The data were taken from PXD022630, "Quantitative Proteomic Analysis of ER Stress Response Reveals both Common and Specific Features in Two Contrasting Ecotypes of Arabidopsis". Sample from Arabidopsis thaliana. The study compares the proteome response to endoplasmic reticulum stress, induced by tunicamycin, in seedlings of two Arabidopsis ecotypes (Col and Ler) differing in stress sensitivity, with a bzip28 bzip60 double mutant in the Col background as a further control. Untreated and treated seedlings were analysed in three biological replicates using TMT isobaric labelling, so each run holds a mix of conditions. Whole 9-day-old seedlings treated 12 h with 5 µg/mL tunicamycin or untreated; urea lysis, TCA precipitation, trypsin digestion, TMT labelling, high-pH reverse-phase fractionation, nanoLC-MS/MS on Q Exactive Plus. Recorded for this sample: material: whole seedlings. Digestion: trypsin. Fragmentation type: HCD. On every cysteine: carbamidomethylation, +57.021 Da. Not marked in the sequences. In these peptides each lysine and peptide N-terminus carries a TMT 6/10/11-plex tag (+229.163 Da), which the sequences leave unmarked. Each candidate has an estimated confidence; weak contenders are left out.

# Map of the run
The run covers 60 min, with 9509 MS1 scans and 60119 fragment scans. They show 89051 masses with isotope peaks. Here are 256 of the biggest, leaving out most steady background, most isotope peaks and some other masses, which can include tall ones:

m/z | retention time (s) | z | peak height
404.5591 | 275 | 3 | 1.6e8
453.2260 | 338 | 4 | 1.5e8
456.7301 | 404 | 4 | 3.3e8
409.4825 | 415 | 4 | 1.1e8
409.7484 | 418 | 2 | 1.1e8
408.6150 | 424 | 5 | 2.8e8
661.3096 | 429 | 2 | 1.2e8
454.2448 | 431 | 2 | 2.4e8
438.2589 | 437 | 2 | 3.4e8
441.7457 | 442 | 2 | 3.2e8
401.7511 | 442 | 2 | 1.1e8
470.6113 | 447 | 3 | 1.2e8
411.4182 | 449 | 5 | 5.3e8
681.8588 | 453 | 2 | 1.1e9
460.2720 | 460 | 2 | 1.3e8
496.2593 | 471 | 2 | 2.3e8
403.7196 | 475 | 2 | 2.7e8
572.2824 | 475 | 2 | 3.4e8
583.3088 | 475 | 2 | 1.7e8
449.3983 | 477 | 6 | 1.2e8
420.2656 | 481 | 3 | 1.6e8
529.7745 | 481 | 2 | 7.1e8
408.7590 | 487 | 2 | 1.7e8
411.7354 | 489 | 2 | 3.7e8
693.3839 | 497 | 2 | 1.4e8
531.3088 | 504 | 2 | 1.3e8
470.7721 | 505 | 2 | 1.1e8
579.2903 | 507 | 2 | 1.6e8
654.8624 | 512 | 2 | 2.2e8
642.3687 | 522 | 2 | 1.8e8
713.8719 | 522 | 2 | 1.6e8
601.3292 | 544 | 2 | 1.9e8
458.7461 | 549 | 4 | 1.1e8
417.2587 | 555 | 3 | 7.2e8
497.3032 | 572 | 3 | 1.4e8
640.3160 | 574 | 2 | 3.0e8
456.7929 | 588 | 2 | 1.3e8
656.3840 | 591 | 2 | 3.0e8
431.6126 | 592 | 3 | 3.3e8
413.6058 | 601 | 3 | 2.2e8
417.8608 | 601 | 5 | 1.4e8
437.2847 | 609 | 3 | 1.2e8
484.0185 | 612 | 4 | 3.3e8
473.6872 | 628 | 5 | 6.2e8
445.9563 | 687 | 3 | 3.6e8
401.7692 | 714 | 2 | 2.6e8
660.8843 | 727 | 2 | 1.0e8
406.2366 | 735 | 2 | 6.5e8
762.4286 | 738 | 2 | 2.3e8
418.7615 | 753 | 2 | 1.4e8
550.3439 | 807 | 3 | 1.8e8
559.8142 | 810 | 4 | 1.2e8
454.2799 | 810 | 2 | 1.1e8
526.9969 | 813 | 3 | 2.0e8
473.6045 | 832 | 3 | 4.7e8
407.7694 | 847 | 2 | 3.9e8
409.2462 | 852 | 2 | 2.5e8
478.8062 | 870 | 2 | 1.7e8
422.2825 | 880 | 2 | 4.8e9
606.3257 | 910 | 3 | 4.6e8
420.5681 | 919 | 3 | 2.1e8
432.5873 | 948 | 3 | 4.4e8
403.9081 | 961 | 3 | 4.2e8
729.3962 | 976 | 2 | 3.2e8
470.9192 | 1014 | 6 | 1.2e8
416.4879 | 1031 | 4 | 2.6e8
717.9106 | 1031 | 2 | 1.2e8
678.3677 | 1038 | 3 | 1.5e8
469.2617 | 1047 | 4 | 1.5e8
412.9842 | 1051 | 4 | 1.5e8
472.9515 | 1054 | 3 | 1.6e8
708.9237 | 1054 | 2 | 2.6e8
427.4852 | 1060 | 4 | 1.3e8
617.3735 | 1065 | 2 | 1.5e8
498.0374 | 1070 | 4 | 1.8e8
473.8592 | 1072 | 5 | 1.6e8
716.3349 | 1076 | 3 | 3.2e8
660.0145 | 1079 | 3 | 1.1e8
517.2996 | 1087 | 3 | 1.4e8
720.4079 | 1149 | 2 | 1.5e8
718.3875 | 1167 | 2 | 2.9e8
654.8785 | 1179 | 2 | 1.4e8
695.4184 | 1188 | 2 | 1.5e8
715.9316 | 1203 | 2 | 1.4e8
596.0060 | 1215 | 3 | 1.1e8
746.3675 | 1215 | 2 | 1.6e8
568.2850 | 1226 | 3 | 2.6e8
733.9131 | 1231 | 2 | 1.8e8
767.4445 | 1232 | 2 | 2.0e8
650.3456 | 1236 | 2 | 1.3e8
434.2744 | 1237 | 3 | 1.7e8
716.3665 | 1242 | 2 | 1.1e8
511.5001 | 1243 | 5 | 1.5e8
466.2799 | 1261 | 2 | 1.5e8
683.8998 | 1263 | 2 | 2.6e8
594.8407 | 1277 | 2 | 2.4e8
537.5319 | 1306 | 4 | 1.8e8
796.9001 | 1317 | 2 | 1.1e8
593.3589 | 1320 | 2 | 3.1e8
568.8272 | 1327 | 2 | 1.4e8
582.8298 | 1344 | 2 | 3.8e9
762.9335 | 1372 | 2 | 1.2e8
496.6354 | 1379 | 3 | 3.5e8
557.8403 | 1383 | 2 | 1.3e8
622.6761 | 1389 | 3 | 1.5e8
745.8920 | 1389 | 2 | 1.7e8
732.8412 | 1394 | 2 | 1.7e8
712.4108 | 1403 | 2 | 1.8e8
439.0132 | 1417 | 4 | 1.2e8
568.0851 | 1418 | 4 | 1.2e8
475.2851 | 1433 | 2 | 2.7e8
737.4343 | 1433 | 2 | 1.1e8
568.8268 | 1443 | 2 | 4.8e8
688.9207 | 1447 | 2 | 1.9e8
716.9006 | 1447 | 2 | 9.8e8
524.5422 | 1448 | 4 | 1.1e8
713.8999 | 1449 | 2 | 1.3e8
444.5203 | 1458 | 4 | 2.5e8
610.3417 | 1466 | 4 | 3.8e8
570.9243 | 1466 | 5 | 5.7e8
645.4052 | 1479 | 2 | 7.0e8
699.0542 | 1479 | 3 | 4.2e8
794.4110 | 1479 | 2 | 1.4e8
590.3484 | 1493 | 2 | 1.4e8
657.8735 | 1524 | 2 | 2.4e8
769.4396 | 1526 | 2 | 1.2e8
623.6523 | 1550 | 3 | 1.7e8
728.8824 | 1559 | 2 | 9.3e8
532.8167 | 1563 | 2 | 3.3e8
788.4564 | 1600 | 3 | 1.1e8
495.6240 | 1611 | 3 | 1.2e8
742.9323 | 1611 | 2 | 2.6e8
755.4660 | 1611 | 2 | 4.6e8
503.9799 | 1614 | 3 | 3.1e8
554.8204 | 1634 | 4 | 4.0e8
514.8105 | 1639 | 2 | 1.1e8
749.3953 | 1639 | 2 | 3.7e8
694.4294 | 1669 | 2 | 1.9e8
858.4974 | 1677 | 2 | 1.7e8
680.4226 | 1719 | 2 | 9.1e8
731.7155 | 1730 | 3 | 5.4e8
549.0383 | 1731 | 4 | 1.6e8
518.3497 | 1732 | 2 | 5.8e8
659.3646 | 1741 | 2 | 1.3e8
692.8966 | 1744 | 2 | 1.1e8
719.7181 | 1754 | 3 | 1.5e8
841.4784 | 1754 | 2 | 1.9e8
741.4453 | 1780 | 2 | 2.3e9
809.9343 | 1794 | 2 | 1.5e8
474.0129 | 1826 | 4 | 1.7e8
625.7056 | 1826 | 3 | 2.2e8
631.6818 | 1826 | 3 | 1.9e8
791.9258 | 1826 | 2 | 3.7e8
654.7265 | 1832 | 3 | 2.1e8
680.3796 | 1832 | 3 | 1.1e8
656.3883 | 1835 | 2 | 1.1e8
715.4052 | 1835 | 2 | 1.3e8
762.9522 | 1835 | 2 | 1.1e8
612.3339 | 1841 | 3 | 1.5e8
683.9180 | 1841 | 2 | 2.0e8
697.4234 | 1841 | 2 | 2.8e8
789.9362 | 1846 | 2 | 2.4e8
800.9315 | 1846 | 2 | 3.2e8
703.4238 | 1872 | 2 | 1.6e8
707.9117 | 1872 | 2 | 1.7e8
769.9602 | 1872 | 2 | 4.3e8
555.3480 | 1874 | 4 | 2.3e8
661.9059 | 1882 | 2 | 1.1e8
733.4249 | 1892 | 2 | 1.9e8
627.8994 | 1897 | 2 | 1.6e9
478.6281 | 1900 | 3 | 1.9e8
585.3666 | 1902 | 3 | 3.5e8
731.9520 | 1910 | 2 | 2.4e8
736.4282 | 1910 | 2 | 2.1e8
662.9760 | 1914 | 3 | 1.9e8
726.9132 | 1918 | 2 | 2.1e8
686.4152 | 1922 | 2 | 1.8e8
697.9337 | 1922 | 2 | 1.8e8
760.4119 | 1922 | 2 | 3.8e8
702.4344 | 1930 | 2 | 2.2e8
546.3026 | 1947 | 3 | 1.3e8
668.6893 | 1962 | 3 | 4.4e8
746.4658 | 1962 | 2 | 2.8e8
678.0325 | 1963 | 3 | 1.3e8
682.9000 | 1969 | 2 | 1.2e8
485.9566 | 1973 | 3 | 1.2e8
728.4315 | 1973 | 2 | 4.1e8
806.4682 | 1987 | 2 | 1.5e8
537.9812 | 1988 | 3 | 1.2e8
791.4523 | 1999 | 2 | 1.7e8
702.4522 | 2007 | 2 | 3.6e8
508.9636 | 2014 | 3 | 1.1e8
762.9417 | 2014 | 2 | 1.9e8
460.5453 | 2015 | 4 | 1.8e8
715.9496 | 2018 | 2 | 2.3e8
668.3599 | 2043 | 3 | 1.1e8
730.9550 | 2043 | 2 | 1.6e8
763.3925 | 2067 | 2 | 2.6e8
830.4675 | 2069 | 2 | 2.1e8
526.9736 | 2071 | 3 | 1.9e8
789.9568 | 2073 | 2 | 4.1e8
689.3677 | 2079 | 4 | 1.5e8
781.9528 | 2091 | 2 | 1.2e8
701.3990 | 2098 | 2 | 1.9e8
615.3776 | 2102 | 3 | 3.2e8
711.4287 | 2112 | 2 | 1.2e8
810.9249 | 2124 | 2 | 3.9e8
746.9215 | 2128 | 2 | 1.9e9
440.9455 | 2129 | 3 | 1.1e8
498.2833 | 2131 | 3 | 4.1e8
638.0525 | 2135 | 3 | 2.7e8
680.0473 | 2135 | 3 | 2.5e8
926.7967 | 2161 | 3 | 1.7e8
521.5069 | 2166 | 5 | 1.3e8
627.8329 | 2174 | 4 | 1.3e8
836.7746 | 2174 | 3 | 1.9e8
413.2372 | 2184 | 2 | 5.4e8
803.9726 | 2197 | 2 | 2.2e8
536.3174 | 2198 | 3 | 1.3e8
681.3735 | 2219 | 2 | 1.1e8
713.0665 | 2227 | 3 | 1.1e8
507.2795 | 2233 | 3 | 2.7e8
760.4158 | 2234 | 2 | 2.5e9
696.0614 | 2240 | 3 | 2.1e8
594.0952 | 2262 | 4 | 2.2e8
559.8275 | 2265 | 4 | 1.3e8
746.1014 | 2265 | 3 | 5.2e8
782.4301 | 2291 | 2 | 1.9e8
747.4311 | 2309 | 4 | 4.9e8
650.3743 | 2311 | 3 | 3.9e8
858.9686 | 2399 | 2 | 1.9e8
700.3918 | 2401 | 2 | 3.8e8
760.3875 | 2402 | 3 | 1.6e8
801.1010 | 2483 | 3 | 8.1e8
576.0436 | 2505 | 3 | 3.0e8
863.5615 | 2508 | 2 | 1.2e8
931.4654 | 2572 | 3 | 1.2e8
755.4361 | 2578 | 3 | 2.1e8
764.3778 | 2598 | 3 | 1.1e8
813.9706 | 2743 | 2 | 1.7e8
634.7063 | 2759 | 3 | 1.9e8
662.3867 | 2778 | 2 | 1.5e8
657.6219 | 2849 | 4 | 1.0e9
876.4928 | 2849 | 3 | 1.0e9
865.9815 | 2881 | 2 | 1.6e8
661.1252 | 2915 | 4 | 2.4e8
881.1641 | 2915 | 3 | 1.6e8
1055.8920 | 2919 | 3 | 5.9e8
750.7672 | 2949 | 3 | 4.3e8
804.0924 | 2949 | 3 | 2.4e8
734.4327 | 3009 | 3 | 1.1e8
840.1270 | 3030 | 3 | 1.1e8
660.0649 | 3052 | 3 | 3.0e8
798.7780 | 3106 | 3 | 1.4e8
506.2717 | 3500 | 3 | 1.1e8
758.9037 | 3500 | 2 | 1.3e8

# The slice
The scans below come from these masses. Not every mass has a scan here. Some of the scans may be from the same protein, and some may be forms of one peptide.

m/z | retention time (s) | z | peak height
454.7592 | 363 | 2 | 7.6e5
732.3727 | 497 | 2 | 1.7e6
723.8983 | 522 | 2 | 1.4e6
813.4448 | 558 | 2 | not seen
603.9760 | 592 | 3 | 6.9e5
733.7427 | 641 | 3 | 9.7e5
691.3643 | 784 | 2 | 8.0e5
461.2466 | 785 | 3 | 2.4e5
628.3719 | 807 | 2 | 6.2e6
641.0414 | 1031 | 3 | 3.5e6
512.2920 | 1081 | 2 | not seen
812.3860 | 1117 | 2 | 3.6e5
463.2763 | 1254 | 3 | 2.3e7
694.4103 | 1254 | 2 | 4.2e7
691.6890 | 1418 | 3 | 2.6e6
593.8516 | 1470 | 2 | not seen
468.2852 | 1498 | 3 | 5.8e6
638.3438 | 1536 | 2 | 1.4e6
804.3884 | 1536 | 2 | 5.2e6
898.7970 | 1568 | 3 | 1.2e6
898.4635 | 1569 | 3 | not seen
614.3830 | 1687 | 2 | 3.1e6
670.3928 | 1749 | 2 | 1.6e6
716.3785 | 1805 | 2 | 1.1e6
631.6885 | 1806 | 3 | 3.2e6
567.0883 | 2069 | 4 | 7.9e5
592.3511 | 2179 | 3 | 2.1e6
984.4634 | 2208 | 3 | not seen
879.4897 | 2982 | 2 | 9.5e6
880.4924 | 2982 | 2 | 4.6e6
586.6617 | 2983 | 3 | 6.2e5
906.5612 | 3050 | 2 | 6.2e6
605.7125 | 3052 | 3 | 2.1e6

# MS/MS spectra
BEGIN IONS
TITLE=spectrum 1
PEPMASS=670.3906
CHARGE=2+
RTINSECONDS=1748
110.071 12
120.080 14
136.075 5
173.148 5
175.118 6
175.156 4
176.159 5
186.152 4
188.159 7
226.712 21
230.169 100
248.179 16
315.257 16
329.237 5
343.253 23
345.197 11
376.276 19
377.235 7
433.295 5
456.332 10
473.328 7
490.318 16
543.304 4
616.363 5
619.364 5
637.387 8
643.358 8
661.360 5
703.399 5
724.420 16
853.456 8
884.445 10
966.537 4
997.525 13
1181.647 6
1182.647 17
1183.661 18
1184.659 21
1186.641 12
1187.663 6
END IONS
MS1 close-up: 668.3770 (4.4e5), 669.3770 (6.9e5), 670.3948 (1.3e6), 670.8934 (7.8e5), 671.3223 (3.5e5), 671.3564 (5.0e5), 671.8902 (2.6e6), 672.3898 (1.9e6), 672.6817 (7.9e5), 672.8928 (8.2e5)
Assignments: 376.276 is y1; 433.295 is y2; 490.318 is y3; 637.387 is y4; 724.420 is y5; 884.445 is y6; 997.525 is y7; 343.253 is b1; 456.332 is b2; 616.363 is b3; 703.399 is b4; 315.257 is a1; 120.080 is imm(F); 230.169 is tag ion
Plausible peptides:
- ILCSFGGK 99%
Protein: RAF-like serine/threonine-protein kinase 20 (RAF20, Q9SAJ2)

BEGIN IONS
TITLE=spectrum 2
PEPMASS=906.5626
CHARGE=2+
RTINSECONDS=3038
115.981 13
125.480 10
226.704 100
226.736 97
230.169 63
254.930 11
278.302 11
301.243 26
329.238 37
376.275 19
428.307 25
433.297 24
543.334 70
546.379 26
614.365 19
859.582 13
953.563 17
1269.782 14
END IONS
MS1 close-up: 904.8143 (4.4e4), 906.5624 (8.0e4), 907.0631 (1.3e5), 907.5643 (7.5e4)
Assignments: 376.275 is y1; 433.297 is y2; 546.379 is y3; 859.582 is y6; 1269.782 is y10; 329.238 is b1; 428.307 is b2; 543.334 is b3; 614.365 is b4; 953.563 is b7; 301.243 is a1; 230.169 is tag ion
Plausible peptides:
- VVDAPEILTVLGK 99%
Protein: 26S proteasome non-ATPase regulatory subunit 6 homolog (RPN7, Q93Y35)

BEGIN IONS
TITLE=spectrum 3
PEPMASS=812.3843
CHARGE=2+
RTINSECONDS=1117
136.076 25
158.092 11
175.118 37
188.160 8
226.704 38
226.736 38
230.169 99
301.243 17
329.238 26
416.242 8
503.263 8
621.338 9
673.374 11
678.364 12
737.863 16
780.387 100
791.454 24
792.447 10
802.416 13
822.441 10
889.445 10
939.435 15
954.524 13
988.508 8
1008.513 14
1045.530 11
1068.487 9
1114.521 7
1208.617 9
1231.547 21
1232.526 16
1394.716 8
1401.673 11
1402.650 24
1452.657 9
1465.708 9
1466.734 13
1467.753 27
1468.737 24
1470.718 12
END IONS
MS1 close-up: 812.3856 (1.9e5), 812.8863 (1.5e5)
Assignments: 175.118 is y1; 329.238 is b1; 621.338 is b3; 678.364 is b4; 791.454 is b5; 954.524 is b6; 1114.521 is b7; 158.092 is y1-17; 939.435 is y8-64; 1068.487 is y9-64; 1231.547 is y10-64; 301.243 is a1; 780.387 is precursor-64^2; 136.076 is imm(Y); 230.169 is tag ion; 792.447 is b5+i
Plausible peptides:
- VYEGLYCM[Oxidation]STR 99%
Protein: 26S proteasome non-ATPase regulatory subunit 6 homolog (RPN7, Q93Y35)
Probable co-eluting peptide: GESIGESVGYQIR, charge 2, m/z 812.43; its peaks: 503.263 is b3; 673.374 is b5; 802.416 is b6; 822.441 is y7; 889.445 is b7; 988.508 is b8; 1008.513 is y9; 1045.530 is b9; 1208.617 is y11

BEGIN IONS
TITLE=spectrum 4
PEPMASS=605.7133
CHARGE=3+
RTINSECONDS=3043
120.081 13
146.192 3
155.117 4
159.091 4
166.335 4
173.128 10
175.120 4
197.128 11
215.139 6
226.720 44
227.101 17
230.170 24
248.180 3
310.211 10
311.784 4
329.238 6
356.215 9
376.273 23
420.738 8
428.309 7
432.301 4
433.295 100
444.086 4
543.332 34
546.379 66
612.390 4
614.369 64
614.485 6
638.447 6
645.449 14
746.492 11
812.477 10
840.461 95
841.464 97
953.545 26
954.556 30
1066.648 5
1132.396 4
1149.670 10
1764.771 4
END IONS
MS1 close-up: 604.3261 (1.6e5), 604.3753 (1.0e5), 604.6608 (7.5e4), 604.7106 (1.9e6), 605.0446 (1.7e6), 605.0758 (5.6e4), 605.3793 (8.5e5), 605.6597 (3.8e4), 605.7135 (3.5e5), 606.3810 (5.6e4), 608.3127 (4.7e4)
Assignments: 376.273 is y1; 433.295 is y2; 546.379 is y3; 645.449 is y4; 746.492 is y5; 329.238 is b1; 428.309 is b2; 543.332 is b3; 614.369 is b4; 840.461 is b6; 953.545 is b7; 1149.670 is b9-18; 812.477 is a6; 197.128 is LT-18 internal; 215.139 is LT internal; 227.101 is PE internal; 356.215 is EIL internal; 230.170 is tag ion; 841.464 is b6+i; 954.556 is b7+i
Plausible peptides:
- VVDAPEILTVLGK as its M+3 isotope 99%
Protein: 26S proteasome non-ATPase regulatory subunit 6 homolog (RPN7, Q93Y35)

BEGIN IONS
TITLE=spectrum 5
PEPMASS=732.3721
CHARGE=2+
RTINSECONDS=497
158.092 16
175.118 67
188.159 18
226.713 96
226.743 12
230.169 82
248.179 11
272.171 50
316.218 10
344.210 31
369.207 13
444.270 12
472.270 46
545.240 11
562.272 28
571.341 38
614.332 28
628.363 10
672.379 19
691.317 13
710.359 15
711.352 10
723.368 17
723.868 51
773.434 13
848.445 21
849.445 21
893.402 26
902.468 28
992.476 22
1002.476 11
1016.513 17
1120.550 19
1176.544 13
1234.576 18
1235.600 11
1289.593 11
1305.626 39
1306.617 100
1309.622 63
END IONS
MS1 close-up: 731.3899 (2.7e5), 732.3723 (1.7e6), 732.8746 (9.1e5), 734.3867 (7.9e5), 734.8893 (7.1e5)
Assignments: 175.118 is y1; 562.272 is y4; 691.317 is y5; 893.402 is y7; 992.476 is y8; 1120.550 is y9; 344.210 is b1; 472.270 is b2; 571.341 is b3; 672.379 is b4; 773.434 is b5; 902.468 is b6; 1016.513 is b7; 1176.544 is b8; 158.092 is y1-17; 545.240 is y4-17; 316.218 is a1; 444.270 is a2; 723.368 is precursor-18^2; 723.868 is precursor-17^2; 230.169 is tag ion
Plausible peptides:
- NQVTTENCLR 99%
Protein: Protein HEAT-INDUCED TAS1 TARGET 4 (HTT4, Q9SU75)

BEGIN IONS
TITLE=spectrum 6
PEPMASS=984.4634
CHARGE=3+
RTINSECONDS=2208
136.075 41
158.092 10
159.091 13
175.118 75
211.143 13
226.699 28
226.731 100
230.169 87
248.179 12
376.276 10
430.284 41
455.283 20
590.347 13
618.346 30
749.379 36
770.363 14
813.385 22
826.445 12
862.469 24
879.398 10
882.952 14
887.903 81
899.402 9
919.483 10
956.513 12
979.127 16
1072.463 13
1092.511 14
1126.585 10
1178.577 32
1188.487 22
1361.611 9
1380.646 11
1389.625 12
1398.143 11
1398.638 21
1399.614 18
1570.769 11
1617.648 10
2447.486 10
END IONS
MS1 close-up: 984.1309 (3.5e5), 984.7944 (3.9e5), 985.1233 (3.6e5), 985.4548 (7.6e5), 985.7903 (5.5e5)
Assignments: 175.118 is y1; 770.363 is y5; 899.402 is y6; 1188.487 is y8; 887.903 is y11^2; 455.283 is b2; 618.346 is b3; 749.379 is b4; 862.469 is b5; 919.483 is b6; 158.092 is y1-17; 879.398 is y11-17^2; 1380.646 is b19-17^2; 590.347 is a3; 136.075 is imm(Y); 159.091 is imm(W); 230.169 is tag ion
Plausible peptides:
- PQYMIGSGNNKDCEEWFFDR 99%
Protein: Chloroplast stem-loop binding protein of 41 kDa a, chloroplastic (CSP41A, Q9LYA9)

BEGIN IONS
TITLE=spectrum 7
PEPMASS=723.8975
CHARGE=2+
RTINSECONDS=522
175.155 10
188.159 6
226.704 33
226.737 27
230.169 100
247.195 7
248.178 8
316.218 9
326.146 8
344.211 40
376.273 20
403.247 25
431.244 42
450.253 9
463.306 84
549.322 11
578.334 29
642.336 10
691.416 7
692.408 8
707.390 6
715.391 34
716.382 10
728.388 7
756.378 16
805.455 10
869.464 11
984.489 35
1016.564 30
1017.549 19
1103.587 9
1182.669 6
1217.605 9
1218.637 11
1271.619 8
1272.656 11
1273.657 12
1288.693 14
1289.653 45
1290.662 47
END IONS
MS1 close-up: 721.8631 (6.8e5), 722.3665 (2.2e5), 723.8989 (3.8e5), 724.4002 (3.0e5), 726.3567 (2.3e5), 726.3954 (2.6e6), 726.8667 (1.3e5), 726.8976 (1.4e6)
Assignments: 376.273 is y1; 463.306 is y2; 578.334 is y3; 691.416 is y4; 805.455 is y5; 1016.564 is y7; 1103.587 is y8; 344.211 is b1; 431.244 is b2; 642.336 is b4; 756.378 is b5; 869.464 is b6; 984.489 is b7; 316.218 is a1; 728.388 is a5; 715.391 is precursor-17^2; 326.146 is PNN internal; 230.169 is tag ion
Plausible peptides:
- NSPNNLDSK 99%
Protein: Branched-chain-amino-acid aminotransferase-like protein 1 (At3g05190, Q8W0Z7) (or a close relative)

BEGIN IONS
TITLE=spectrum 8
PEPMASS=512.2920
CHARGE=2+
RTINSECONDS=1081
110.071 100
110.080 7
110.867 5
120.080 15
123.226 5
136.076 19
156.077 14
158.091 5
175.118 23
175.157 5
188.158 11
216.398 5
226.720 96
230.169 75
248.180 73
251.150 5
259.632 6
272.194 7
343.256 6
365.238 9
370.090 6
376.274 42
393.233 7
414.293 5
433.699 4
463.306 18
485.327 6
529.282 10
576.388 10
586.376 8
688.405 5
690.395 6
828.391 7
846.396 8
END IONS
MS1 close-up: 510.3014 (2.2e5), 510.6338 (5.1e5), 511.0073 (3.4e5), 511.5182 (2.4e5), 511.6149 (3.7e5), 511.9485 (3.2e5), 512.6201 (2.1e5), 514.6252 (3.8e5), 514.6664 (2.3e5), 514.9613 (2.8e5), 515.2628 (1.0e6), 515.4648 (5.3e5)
Assignments: no assignments
Plausible peptides: unknown

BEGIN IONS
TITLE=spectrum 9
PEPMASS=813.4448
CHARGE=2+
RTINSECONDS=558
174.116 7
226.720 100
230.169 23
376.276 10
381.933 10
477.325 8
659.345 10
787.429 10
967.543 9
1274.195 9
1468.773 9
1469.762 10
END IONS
Assignments: 376.276 is y1; 477.325 is y2; 967.543 is y7; 230.169 is tag ion
Plausible peptides:
- ETAQGAAQYTK 90%
Protein: Late embryogenesis abundant protein 29 (LEA29, Q9LW12)

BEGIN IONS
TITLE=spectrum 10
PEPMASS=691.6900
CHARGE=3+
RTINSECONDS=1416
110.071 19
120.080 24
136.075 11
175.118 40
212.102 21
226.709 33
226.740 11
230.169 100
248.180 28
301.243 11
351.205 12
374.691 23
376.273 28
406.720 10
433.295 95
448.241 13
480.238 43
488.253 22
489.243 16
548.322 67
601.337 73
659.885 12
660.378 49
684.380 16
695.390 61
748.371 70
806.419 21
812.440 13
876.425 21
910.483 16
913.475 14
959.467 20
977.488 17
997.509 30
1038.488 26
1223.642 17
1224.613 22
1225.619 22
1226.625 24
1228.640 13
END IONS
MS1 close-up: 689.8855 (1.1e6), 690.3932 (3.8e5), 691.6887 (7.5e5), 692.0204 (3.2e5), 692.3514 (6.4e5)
Assignments: 376.273 is y1; 433.295 is y2; 548.322 is y3; 695.390 is y4; 910.483 is y6; 997.509 is y7; 488.253 is b2; 601.337 is b3; 748.371 is b4; 876.425 is b5; 806.419 is y5-17; 684.380 is b4-64; 812.440 is b5-64; 913.475 is b6-64; 959.467 is b6-18; 120.080 is imm(F); 230.169 is tag ion
Plausible peptides:
- EELM[Oxidation]QTVSSQFDGK 99%
Protein: Tropinone reductase homolog At2g29340 (At2g29340, F4IKM1)

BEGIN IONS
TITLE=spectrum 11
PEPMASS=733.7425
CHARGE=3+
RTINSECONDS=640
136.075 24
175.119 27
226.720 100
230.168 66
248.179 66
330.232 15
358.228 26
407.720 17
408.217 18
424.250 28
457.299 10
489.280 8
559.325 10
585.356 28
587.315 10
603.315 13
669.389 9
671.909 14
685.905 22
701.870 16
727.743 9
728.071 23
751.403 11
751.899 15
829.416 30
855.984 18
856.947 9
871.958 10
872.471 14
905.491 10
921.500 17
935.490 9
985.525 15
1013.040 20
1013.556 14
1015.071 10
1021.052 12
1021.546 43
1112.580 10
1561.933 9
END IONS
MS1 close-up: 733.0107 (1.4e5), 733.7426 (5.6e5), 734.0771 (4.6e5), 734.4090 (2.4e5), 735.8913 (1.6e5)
Assignments: 175.119 is y1; 489.280 is y4; 603.315 is y5; 829.416 is y7; 751.403 is y12^2; 871.958 is y14^2; 921.500 is y15^2; 358.228 is b1; 457.299 is b2; 585.356 is b3; 1013.556 is b8; 685.905 is b9^2; 855.984 is b12^2; 905.491 is b13^2; 1013.040 is b15^2; 330.232 is a1; 727.743 is precursor-18^3; 728.071 is precursor-17^3; 230.168 is tag ion; 751.899 is y12^2+i; 872.471 is y14^2+i
Plausible peptides:
- QVQIGSGNKPENVTNR 99%
Protein: protein-serine/threonine phosphatase (AT9943_LOCUS18827, A0A7G2F6K7)

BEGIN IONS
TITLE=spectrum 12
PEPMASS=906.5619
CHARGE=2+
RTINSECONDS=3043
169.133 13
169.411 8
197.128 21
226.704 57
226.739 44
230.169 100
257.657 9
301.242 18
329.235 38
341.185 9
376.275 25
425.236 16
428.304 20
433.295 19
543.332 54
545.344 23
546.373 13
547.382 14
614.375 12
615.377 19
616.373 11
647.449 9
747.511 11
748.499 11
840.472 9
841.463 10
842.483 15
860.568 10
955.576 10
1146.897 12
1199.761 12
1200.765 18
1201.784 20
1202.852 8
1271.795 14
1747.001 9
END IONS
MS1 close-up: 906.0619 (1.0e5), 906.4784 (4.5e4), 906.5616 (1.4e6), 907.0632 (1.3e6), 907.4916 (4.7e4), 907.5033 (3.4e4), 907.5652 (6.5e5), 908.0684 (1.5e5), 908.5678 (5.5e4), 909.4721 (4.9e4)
The same precursor as scan 2 and at about the same time. Shared peaks include that scan's b1, b2, b3, b4, y1, y2 and y3.
Assignments: 376.275 is y1; 433.295 is y2; 546.373 is y3; 329.235 is b1; 428.304 is b2; 543.332 is b3; 614.375 is b4; 840.472 is b6; 301.242 is a1; 230.169 is tag ion
Plausible peptides:
- VVDAPEILTVLGK 99%
Protein: 26S proteasome non-ATPase regulatory subunit 6 homolog (RPN7, Q93Y35)

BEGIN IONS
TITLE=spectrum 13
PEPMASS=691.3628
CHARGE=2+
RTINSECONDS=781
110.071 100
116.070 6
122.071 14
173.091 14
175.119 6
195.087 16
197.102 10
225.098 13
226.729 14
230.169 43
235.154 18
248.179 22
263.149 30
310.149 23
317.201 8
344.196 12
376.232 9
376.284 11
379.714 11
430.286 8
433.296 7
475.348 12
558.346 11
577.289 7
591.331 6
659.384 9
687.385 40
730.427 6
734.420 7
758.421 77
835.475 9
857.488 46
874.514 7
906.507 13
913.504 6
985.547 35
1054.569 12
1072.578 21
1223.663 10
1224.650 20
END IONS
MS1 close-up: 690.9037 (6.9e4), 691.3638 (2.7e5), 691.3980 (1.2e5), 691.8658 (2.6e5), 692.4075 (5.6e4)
Assignments: 116.070 is y1; 173.091 is y2; 310.149 is y3; 317.201 is b1; 430.286 is b2; 558.346 is b3; 687.385 is b4; 758.421 is b5; 857.488 is b6; 985.547 is b7; 1072.578 is b8; 1054.569 is b8-18; 659.384 is a4; 730.427 is a5; 195.087 is HG internal; 197.102 is SH-28 internal; 225.098 is SH internal; 110.071 is imm(H); 230.169 is tag ion
Plausible peptides:
- SLQEAVQSHGP 99%
Protein: GEM-like protein 1 (FIP1, Q9SE96)

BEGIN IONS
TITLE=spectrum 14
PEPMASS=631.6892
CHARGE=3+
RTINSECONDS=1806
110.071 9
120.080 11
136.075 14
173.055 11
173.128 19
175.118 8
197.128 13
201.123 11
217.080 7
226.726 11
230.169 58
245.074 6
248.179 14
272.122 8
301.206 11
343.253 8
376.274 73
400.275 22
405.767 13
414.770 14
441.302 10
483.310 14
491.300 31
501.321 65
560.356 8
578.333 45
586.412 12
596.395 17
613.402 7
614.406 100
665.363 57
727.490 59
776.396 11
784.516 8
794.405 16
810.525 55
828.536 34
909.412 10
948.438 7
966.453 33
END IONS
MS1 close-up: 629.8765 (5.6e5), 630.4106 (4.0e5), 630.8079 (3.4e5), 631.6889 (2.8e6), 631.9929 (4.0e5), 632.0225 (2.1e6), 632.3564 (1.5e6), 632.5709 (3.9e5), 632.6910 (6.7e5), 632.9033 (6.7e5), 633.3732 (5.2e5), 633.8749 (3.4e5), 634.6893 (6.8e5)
Assignments: 376.274 is y1; 491.300 is y2; 578.333 is y3; 665.363 is y4; 794.405 is y5; 966.453 is y7; 301.206 is b1; 400.275 is b2; 501.321 is b3; 614.406 is b4; 727.490 is b5; 828.536 is b6; 776.396 is y5-18; 948.438 is y7-18; 483.310 is b3-18; 596.395 is b4-18; 810.525 is b6-18; 586.412 is a4; 173.055 is GD internal; 173.128 is VT-28 internal; 201.123 is VT internal; 217.080 is ES internal; 245.074 is DE internal; 272.122 is VGD internal; 230.169 is tag ion
Plausible peptides:
- AVTILTVGDESSDK 99%
Protein: a variant or close relative of Chloroplast stem-loop binding protein of 41 kDa a, chloroplastic (CSP41A, Q9LYA9)

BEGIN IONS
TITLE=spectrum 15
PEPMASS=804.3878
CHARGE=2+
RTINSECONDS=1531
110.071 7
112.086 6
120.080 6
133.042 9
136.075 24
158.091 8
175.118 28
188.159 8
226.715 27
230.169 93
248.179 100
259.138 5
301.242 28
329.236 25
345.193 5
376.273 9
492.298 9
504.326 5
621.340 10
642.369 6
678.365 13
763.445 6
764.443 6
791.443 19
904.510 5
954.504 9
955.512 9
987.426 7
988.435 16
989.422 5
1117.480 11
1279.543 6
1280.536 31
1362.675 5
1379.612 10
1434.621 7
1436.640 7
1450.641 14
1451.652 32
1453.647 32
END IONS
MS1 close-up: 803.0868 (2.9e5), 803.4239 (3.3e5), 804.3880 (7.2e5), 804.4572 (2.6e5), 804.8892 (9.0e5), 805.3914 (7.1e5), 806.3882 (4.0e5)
Relative to scan 3, this peptide measures about 15.99 Da lighter. Recurring here: that scan's b1, b3, b4, b5, b6 and y1.
Assignments: 175.118 is y1; 987.426 is y8; 1279.543 is y10; 329.236 is b1; 492.298 is b2; 621.340 is b3; 678.365 is b4; 791.443 is b5; 954.504 is b6; 158.091 is y1-17; 259.138 is y2-17; 301.242 is a1; 763.445 is a5; 112.086 is imm(R-17); 133.042 is imm(C(cam)); 136.075 is imm(Y); 230.169 is tag ion; 955.512 is b6+i
Plausible peptides:
- VYEGLYCMSTR 99%
Protein: 26S proteasome non-ATPase regulatory subunit 6 homolog (RPN7, Q93Y35)

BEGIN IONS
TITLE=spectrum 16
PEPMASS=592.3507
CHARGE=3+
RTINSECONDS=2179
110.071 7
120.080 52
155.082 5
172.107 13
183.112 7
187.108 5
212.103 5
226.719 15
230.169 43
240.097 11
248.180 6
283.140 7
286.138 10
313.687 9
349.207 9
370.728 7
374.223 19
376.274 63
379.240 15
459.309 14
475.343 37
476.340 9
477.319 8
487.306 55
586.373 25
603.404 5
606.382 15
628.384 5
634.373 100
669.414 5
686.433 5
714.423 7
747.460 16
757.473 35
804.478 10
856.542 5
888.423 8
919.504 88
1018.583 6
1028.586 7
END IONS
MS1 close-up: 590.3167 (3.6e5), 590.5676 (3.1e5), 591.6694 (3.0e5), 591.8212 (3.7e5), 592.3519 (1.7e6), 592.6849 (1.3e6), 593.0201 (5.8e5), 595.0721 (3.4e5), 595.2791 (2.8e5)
Assignments: no assignments
Plausible peptides: unknown

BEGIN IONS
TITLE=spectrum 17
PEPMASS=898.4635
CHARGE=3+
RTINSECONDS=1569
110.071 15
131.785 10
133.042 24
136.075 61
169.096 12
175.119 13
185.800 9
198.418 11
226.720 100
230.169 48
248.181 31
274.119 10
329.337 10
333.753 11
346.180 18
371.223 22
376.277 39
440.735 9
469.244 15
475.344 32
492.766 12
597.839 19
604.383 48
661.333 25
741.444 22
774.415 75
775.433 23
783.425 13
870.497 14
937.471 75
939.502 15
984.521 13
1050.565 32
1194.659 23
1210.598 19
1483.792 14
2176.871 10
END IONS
Assignments: 376.277 is y1; 475.344 is y2; 604.383 is y3; 741.444 is y4; 371.223 is y4^2; 870.497 is y5; 984.521 is y6; 492.766 is y6^2; 1194.659 is y8; 597.839 is y8^2; 1483.792 is y11; 661.333 is b4; 774.415 is b5; 937.471 is b6; 1050.565 is b7; 1210.598 is b8; 274.119 is LC internal; 110.071 is imm(H); 133.042 is imm(C(cam)); 136.075 is imm(Y); 230.169 is tag ion
Plausible peptides:
- TNESLYLCTTSPLNEHEVK 99%
Protein: Transmembrane 9 superfamily member 12 (TMN12, F4JRE0)

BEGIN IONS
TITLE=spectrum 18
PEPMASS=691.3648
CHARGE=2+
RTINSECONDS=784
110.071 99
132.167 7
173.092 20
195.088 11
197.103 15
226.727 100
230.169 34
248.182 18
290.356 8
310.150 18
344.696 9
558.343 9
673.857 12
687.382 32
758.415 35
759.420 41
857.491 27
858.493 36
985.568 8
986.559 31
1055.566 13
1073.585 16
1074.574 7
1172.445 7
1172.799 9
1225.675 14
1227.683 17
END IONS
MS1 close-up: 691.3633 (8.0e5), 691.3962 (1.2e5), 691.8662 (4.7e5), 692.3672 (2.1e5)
Same precursor as scan 13 and at about the same time. Shared peaks include that scan's b3, b4, b5, b6, b7, y2 and y3.
Assignments: 173.092 is y2; 310.150 is y3; 558.343 is b3; 687.382 is b4; 758.415 is b5; 857.491 is b6; 985.568 is b7; 1055.566 is b8-17; 195.088 is HG internal; 110.071 is imm(H); 230.169 is tag ion
Plausible peptides:
- SLQEAVQSHGP 99%
Protein: GEM-like protein 1 (FIP1, Q9SE96)

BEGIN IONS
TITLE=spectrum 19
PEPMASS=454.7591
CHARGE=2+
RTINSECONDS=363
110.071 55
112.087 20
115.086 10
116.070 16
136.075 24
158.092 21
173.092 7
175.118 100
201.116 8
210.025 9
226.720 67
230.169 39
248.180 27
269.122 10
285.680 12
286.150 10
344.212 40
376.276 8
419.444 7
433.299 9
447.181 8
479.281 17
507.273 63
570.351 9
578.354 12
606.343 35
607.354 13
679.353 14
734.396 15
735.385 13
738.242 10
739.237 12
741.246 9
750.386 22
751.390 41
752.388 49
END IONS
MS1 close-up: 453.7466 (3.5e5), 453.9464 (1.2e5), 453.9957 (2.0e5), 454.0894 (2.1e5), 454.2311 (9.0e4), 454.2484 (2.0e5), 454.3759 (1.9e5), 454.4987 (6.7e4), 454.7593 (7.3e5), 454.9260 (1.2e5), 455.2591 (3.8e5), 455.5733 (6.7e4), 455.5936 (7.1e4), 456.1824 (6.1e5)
Assignments: no assignments
Plausible peptides: no reliable match

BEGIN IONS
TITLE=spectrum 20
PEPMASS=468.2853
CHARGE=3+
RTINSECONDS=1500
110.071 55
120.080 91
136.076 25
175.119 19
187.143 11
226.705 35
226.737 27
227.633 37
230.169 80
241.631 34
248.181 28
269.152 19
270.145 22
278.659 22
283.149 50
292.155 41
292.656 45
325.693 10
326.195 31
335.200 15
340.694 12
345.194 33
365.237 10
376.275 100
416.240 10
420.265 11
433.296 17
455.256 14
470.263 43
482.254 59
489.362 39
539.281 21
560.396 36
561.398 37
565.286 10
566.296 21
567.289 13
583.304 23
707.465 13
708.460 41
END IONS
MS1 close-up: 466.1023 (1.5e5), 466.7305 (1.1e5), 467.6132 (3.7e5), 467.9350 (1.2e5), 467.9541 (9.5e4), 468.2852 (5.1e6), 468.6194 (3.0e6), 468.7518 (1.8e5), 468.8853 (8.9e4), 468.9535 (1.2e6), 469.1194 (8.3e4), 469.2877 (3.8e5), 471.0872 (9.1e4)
Assignments: 376.275 is y1; 489.362 is y2; 560.396 is y3; 707.465 is y4; 345.194 is b1; 482.254 is b2; 241.631 is b2^2; 583.304 is b3; 292.155 is b3^2; 283.149 is b3-18^2; 110.071 is imm(H); 120.080 is imm(F); 230.169 is tag ion
Plausible peptides:
- DHTLFALK 99%
Protein: Ribosomal protein L27-like (F8M21_110, Q9LXF9)

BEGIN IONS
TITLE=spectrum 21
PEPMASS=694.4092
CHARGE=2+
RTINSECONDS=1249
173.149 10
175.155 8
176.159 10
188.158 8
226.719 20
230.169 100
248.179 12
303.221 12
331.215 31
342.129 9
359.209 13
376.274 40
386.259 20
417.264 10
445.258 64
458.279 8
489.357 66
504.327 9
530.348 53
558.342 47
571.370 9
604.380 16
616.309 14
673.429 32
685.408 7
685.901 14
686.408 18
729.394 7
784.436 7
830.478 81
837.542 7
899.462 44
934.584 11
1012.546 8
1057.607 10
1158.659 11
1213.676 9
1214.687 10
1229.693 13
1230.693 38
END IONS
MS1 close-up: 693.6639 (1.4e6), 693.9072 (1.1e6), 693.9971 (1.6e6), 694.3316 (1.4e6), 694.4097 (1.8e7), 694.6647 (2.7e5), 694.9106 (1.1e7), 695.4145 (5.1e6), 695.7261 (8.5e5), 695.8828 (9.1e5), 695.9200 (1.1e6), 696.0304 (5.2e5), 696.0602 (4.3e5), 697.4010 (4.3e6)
Assignments: 376.274 is y1; 489.357 is y2; 604.380 is y3; 830.478 is y5; 1057.607 is y7; 331.215 is b1; 445.258 is b2; 558.342 is b3; 784.436 is b5; 899.462 is b6; 1012.546 is b7; 303.221 is a1; 417.264 is a2; 530.348 is a3; 685.408 is precursor-18^2; 685.901 is precursor-17^2; 342.129 is PED internal; 230.169 is tag ion; 686.408 is precursor-17^2+i
Plausible peptides:
- TNLPEDLK 99%
Protein: Chloroplast stem-loop binding protein of 41 kDa a, chloroplastic (CSP41A, Q9LYA9)

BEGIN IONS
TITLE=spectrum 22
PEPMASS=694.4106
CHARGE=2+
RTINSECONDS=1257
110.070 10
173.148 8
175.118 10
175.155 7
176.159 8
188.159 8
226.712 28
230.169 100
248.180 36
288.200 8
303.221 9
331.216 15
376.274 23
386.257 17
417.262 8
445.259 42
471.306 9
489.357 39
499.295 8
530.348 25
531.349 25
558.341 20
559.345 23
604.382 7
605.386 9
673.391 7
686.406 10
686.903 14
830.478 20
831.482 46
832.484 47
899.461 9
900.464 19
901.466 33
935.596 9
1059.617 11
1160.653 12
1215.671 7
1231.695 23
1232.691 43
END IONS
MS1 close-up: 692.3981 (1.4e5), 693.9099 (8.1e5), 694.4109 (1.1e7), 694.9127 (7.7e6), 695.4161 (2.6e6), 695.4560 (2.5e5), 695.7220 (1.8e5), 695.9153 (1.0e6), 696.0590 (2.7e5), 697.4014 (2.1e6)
The same precursor as scan 21 and at about the same time. Recurring here: scan 21's b1, b2, b3, b6, y1, y2, y3 and y5.
Assignments: 376.274 is y1; 489.357 is y2; 604.382 is y3; 830.478 is y5; 331.216 is b1; 445.259 is b2; 558.341 is b3; 899.461 is b6; 303.221 is a1; 417.262 is a2; 530.348 is a3; 230.169 is tag ion
Plausible peptides:
- TNLPEDLK 99%
Protein: Chloroplast stem-loop binding protein of 41 kDa a, chloroplastic (CSP41A, Q9LYA9)

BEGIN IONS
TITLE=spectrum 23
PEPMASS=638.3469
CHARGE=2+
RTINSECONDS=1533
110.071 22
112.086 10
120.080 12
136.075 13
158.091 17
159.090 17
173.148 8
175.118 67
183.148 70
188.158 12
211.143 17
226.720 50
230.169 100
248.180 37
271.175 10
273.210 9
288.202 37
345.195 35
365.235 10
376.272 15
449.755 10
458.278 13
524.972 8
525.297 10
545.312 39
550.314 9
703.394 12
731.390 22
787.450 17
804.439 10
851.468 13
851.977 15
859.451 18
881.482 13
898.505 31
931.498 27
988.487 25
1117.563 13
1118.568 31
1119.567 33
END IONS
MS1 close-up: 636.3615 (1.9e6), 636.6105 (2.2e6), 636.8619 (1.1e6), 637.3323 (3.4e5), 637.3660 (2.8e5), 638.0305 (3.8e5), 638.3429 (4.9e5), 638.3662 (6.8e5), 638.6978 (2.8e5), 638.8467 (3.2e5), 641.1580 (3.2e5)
Assignments: 175.118 is y1; 288.202 is y2; 931.498 is y7; 345.195 is b1; 458.278 is b2; 545.312 is b3; 731.390 is b4; 859.451 is b5; 988.487 is b6; 158.091 is y1-17; 271.175 is y2-17; 703.394 is a4; 112.086 is imm(R-17); 159.090 is imm(W); 230.169 is tag ion
Plausible peptides:
- DISWQELR 99%
Protein: RAF-like serine/threonine-protein kinase 20 (RAF20, Q9SAJ2)

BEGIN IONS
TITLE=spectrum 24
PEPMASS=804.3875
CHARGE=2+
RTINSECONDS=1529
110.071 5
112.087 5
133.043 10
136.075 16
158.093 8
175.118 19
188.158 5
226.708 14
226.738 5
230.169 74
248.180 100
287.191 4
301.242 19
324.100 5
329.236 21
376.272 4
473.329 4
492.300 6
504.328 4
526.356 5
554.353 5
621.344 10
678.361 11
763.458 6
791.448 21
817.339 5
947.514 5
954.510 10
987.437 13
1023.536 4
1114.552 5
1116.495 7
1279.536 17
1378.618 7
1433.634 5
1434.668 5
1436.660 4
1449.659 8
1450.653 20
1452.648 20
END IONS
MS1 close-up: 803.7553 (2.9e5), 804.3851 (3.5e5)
The same precursor as scan 15 and at about the same time. Shared peaks include scan 15's b2, b3, b4, b5, b6, y1, y8 and y10.
Assignments: 175.118 is y1; 817.339 is y6; 987.437 is y8; 1116.495 is y9; 1279.536 is y10; 329.236 is b1; 492.300 is b2; 621.344 is b3; 678.361 is b4; 791.448 is b5; 954.510 is b6; 1114.552 is b7; 1433.634 is b10; 158.093 is y1-17; 301.242 is a1; 763.458 is a5; 112.087 is imm(R-17); 133.043 is imm(C(cam)); 136.075 is imm(Y); 230.169 is tag ion
Plausible peptides:
- VYEGLYCMSTR 99%
Protein: 26S proteasome non-ATPase regulatory subunit 6 homolog (RPN7, Q93Y35)

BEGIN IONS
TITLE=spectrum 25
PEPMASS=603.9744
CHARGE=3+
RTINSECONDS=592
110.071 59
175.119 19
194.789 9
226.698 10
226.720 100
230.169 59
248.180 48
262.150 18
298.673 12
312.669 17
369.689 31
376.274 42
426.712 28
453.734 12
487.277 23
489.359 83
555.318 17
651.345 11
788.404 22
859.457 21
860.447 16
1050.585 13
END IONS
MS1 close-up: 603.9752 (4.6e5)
Assignments: 175.119 is y1; 262.150 is y2; 651.345 is y5; 788.404 is y6; 487.277 is b2; 312.669 is b3^2; 369.689 is b4^2; 426.712 is b5^2; 110.071 is imm(H); 230.169 is tag ion
Plausible peptides:
- EQHNNVAHFLESR 99%
Protein: Coatomer subunit beta'-3 (At3g15980, Q8L828)

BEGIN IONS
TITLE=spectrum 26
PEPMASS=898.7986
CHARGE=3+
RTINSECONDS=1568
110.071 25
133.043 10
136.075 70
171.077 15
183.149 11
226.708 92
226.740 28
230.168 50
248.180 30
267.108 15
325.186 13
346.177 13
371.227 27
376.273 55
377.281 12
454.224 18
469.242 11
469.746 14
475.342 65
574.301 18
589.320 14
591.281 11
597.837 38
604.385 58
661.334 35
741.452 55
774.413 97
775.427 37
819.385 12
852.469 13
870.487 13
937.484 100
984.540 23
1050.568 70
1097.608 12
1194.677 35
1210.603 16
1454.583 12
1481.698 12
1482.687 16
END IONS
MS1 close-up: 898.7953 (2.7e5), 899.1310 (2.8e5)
Assignments: 376.273 is y1; 475.342 is y2; 604.385 is y3; 741.452 is y4; 371.227 is y4^2; 870.487 is y5; 984.540 is y6; 1097.608 is y7; 1194.677 is y8; 597.837 is y8^2; 574.301 is b3; 661.334 is b4; 774.413 is b5; 937.484 is b6; 1050.568 is b7; 1210.603 is b8; 852.469 is y5-18; 589.320 is y8-17^2; 1481.698 is b11-18; 1482.687 is b11-17; 267.108 is EH internal; 325.186 is PLN internal; 454.224 is PLNE internal; 591.281 is PLNEH internal; 110.071 is imm(H); 133.043 is imm(C(cam)); 136.075 is imm(Y); 230.168 is tag ion; 377.281 is y1+i; 775.427 is b5+i
Plausible peptides:
- TNESLYLCTTSPLNEHEVK as its M+1 isotope 99%
Protein: Transmembrane 9 superfamily member 12 (TMN12, F4JRE0)

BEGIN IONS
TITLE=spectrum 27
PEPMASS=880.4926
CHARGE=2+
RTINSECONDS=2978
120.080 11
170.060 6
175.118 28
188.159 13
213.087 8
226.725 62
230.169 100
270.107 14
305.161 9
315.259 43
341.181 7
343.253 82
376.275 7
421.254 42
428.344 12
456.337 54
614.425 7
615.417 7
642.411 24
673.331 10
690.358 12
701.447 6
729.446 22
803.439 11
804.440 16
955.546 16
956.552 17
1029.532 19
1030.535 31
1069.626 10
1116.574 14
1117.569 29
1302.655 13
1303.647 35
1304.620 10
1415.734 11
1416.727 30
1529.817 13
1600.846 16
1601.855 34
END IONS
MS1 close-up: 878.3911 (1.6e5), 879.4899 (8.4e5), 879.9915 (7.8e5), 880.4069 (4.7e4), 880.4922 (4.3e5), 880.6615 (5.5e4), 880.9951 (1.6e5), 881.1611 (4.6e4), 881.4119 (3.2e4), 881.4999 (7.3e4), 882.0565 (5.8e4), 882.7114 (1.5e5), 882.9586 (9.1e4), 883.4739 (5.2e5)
Assignments: 175.118 is y1; 421.254 is y3; 690.358 is y6; 803.439 is y7; 1029.532 is y9; 1116.574 is y10; 1302.655 is y11; 1415.734 is y12; 343.253 is b1; 456.337 is b2; 642.411 is b3; 729.446 is b4; 955.546 is b6; 305.161 is y2-17; 673.331 is y6-17; 315.259 is a1; 428.344 is a2; 614.425 is a3; 701.447 is a4; 213.087 is PD internal; 270.107 is GPD internal; 120.080 is imm(F); 230.169 is tag ion; 804.440 is y7+i; 956.552 is b6+i; 1030.535 is y9+i; 1117.569 is y10+i; 1303.647 is y11+i; 1416.727 is y12+i
Plausible peptides:
- LLWSPEIGPDVFR as its M+2 isotope 99%
Protein: Phenolic glucoside malonyltransferase 1 (PMAT1, Q940Z5)

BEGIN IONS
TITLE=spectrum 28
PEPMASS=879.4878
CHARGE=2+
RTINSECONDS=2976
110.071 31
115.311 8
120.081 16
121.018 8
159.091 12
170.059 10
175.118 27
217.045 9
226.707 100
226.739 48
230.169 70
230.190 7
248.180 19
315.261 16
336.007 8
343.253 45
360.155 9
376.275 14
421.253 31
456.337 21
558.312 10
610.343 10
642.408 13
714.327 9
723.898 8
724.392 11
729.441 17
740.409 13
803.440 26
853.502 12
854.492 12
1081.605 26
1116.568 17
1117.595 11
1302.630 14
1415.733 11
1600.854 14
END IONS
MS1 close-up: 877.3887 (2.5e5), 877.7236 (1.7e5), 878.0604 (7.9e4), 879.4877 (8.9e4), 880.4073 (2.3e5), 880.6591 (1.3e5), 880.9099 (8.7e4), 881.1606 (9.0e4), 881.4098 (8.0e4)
Assignments: 175.118 is y1; 421.253 is y3; 803.440 is y7; 1116.568 is y10; 1302.630 is y11; 1415.733 is y12; 343.253 is b1; 456.337 is b2; 642.408 is b3; 729.441 is b4; 315.261 is a1; 120.081 is imm(F); 159.091 is imm(W); 230.169 is tag ion
Plausible peptides:
- LLWSPEIGPDVFR 99%
Protein: Phenolic glucoside malonyltransferase 1 (PMAT1, Q940Z5)

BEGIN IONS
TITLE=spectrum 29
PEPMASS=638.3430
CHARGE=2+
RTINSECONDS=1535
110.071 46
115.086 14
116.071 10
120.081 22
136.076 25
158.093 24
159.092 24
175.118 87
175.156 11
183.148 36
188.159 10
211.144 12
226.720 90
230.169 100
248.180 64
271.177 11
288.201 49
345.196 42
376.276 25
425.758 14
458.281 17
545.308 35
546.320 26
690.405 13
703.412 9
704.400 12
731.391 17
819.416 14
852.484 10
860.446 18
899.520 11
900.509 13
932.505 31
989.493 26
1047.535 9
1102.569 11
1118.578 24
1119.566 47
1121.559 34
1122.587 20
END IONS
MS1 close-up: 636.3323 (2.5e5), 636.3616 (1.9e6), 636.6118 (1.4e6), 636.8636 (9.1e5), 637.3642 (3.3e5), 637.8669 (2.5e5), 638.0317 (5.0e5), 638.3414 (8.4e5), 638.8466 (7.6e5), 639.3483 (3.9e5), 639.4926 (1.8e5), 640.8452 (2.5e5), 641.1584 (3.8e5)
The same precursor as scan 23 and at about the same time. The peaks in common include that scan's b1, b2, b3, b4, y1 and y2.
Assignments: 175.118 is y1; 288.201 is y2; 345.196 is b1; 458.281 is b2; 545.308 is b3; 731.391 is b4; 158.093 is y1-17; 271.177 is y2-17; 159.092 is imm(W); 230.169 is tag ion; 546.320 is b3+i
Plausible peptides:
- DISWQELR 99%
Protein: RAF-like serine/threonine-protein kinase 20 (RAF20, Q9SAJ2)

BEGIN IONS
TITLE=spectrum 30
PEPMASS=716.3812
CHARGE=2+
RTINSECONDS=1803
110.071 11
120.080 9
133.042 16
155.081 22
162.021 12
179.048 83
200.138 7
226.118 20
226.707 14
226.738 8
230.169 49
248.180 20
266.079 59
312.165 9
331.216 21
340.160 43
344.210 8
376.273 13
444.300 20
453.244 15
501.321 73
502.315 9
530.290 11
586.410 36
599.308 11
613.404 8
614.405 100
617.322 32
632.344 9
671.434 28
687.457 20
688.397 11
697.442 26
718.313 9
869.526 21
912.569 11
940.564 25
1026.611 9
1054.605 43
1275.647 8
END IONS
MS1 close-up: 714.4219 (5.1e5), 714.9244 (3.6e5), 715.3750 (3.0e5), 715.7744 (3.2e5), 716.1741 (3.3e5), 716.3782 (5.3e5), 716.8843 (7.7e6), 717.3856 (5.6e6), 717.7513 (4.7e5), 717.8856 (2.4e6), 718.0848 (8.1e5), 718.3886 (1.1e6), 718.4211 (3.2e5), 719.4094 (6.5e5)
Assignments: no assignments
Plausible peptides: not identified
Some peaks fit a peptide that may have been co-isolated: TLGITPGANLSC, charge 2, m/z 716.89; its peaks: 179.048 is y1; 266.079 is y2; 444.300 is b2; 501.321 is b3; 614.405 is b4; 718.313 is y7; 869.526 is b7; 940.564 is b8; 1054.605 is b9

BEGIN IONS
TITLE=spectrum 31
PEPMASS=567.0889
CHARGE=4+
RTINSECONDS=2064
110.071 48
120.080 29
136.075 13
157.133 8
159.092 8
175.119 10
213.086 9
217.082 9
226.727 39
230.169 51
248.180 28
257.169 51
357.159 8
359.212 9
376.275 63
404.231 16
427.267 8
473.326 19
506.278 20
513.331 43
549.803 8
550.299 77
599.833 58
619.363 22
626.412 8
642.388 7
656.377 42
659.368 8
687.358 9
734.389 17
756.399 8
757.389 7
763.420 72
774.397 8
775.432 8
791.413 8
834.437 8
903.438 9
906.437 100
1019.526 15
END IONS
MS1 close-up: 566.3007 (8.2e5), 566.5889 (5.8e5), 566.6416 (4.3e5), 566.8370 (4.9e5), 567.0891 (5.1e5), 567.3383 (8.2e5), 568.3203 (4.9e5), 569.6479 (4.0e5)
Assignments: 376.275 is y1; 513.331 is y2; 257.169 is y2^2; 626.412 is y3; 427.267 is b3^2; 550.299 is b5^2; 599.833 is b6^2; 656.377 is b7^2; 763.420 is b9^2; 110.071 is imm(H); 230.169 is tag ion
Plausible peptides:
- KHEMDVLVDLLHK as its M+1 isotope 99%
Protein: Phenolic glucoside malonyltransferase 1 (PMAT1, Q940Z5)

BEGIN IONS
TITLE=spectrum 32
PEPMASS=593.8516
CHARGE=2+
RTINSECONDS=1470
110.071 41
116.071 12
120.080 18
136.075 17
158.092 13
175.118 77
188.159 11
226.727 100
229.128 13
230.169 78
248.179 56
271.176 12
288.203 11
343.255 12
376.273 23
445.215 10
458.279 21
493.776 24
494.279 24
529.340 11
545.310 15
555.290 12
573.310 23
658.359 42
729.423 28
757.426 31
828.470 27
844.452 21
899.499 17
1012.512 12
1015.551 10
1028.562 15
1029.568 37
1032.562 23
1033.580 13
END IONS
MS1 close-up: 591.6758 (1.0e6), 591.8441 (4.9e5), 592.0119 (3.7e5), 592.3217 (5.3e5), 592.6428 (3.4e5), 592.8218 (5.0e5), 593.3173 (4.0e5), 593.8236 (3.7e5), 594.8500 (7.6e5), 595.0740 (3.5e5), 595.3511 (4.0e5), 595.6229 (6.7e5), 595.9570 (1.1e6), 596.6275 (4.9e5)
Assignments: 175.118 is y1; 288.203 is y2; 529.340 is y5; 729.423 is y7; 844.452 is y8; 343.255 is b1; 458.279 is b2; 658.359 is b4; 757.426 is b5; 828.470 is b6; 899.499 is b7; 158.092 is y1-17; 271.176 is y2-17; 230.169 is tag ion
Plausible peptides:
- IDAEVAALR 99%
Protein: Insulin-degrading enzyme-like 2 (At3g57470, F4J3D9)

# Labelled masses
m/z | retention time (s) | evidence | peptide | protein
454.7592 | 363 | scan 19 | not assigned | -
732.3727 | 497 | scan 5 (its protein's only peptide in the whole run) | NQVTTENCLR | HTT4 (rests on one peptide)
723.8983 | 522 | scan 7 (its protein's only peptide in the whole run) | NSPNNLDSK | At3g05190 (or a close relative) (rests on one peptide)
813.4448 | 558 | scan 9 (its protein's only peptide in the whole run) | ETAQGAAQYTK | LEA29 (rests on one peptide)
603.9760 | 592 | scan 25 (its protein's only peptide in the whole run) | EQHNNVAHFLESR | At3g15980 (rests on one peptide)
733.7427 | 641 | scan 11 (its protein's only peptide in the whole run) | QVQIGSGNKPENVTNR | protein-serine/threonine phosphatase (A0A7G2F6K7) (rests on one peptide)
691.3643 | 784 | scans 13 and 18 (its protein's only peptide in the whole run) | SLQEAVQSHGP | FIP1 (rests on one peptide)
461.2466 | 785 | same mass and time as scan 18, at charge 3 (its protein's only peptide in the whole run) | SLQEAVQSHGP | FIP1 (rests on one peptide)
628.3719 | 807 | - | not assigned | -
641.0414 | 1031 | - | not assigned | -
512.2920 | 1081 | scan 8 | not assigned | -
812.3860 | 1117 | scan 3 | VYEGLYCM[Oxidation]STR | RPN7
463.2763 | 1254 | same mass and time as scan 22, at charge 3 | TNLPEDLK | CSP41A
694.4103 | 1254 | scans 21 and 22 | TNLPEDLK | CSP41A
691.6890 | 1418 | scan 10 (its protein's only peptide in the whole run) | EELM[Oxidation]QTVSSQFDGK | At2g29340 (rests on one peptide)
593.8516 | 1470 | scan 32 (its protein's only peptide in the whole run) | IDAEVAALR | At3g57470 (rests on one peptide)
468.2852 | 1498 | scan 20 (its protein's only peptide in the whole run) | DHTLFALK | Ribosomal protein L27-like (Q9LXF9) (rests on one peptide)
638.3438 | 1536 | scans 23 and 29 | DISWQELR | RAF20
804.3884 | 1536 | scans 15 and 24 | VYEGLYCMSTR | RPN7
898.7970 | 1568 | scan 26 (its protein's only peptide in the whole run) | TNESLYLCTTSPLNEHEVK as its M+1 isotope | TMN12 (rests on one peptide)
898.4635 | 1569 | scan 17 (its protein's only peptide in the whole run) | TNESLYLCTTSPLNEHEVK | TMN12 (rests on one peptide)
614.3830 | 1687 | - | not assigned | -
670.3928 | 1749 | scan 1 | ILCSFGGK | RAF20
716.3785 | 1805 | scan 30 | not assigned | -
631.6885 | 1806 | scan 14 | AVTILTVGDESSDK | a variant or close relative of CSP41A
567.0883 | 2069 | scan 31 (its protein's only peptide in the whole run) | KHEMDVLVDLLHK as its M+1 isotope | PMAT1 (rests on one peptide)
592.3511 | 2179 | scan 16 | not assigned | -
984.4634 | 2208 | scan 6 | PQYMIGSGNNKDCEEWFFDR | CSP41A
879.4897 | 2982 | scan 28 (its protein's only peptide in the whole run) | LLWSPEIGPDVFR | PMAT1 (rests on one peptide)
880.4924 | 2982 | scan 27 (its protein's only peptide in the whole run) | LLWSPEIGPDVFR as its M+2 isotope | PMAT1 (rests on one peptide)
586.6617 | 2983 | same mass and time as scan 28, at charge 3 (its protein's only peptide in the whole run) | LLWSPEIGPDVFR | PMAT1 (rests on one peptide)
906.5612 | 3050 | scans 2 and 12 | VVDAPEILTVLGK | RPN7
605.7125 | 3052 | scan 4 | VVDAPEILTVLGK as its M+3 isotope | RPN7

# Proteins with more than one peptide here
- Scans 1, 23 and 29: 2 peptides of RAF-like serine/threonine-protein kinase 20 (RAF20, Q9SAJ2). These scans cover residues 179-186 and 211-218 of its 1248 residues.
- Scans 2, 3, 4, 12, 15 and 24: 2 peptides of 26S proteasome non-ATPase regulatory subunit 6 homolog (RPN7, Q93Y35). These scans cover residues 180-190 and 238-250 of its 387 residues.
- Scans 6, 14, 21 and 22: 3 peptides of Chloroplast stem-loop binding protein of 41 kDa a, chloroplastic (CSP41A, Q9LYA9) or of its close relatives.
- Scans 27, 28 and 31: 2 peptides of Phenolic glucoside malonyltransferase 1 (PMAT1, Q940Z5). These scans cover residues 243-255 and 453-465 of its 469 residues.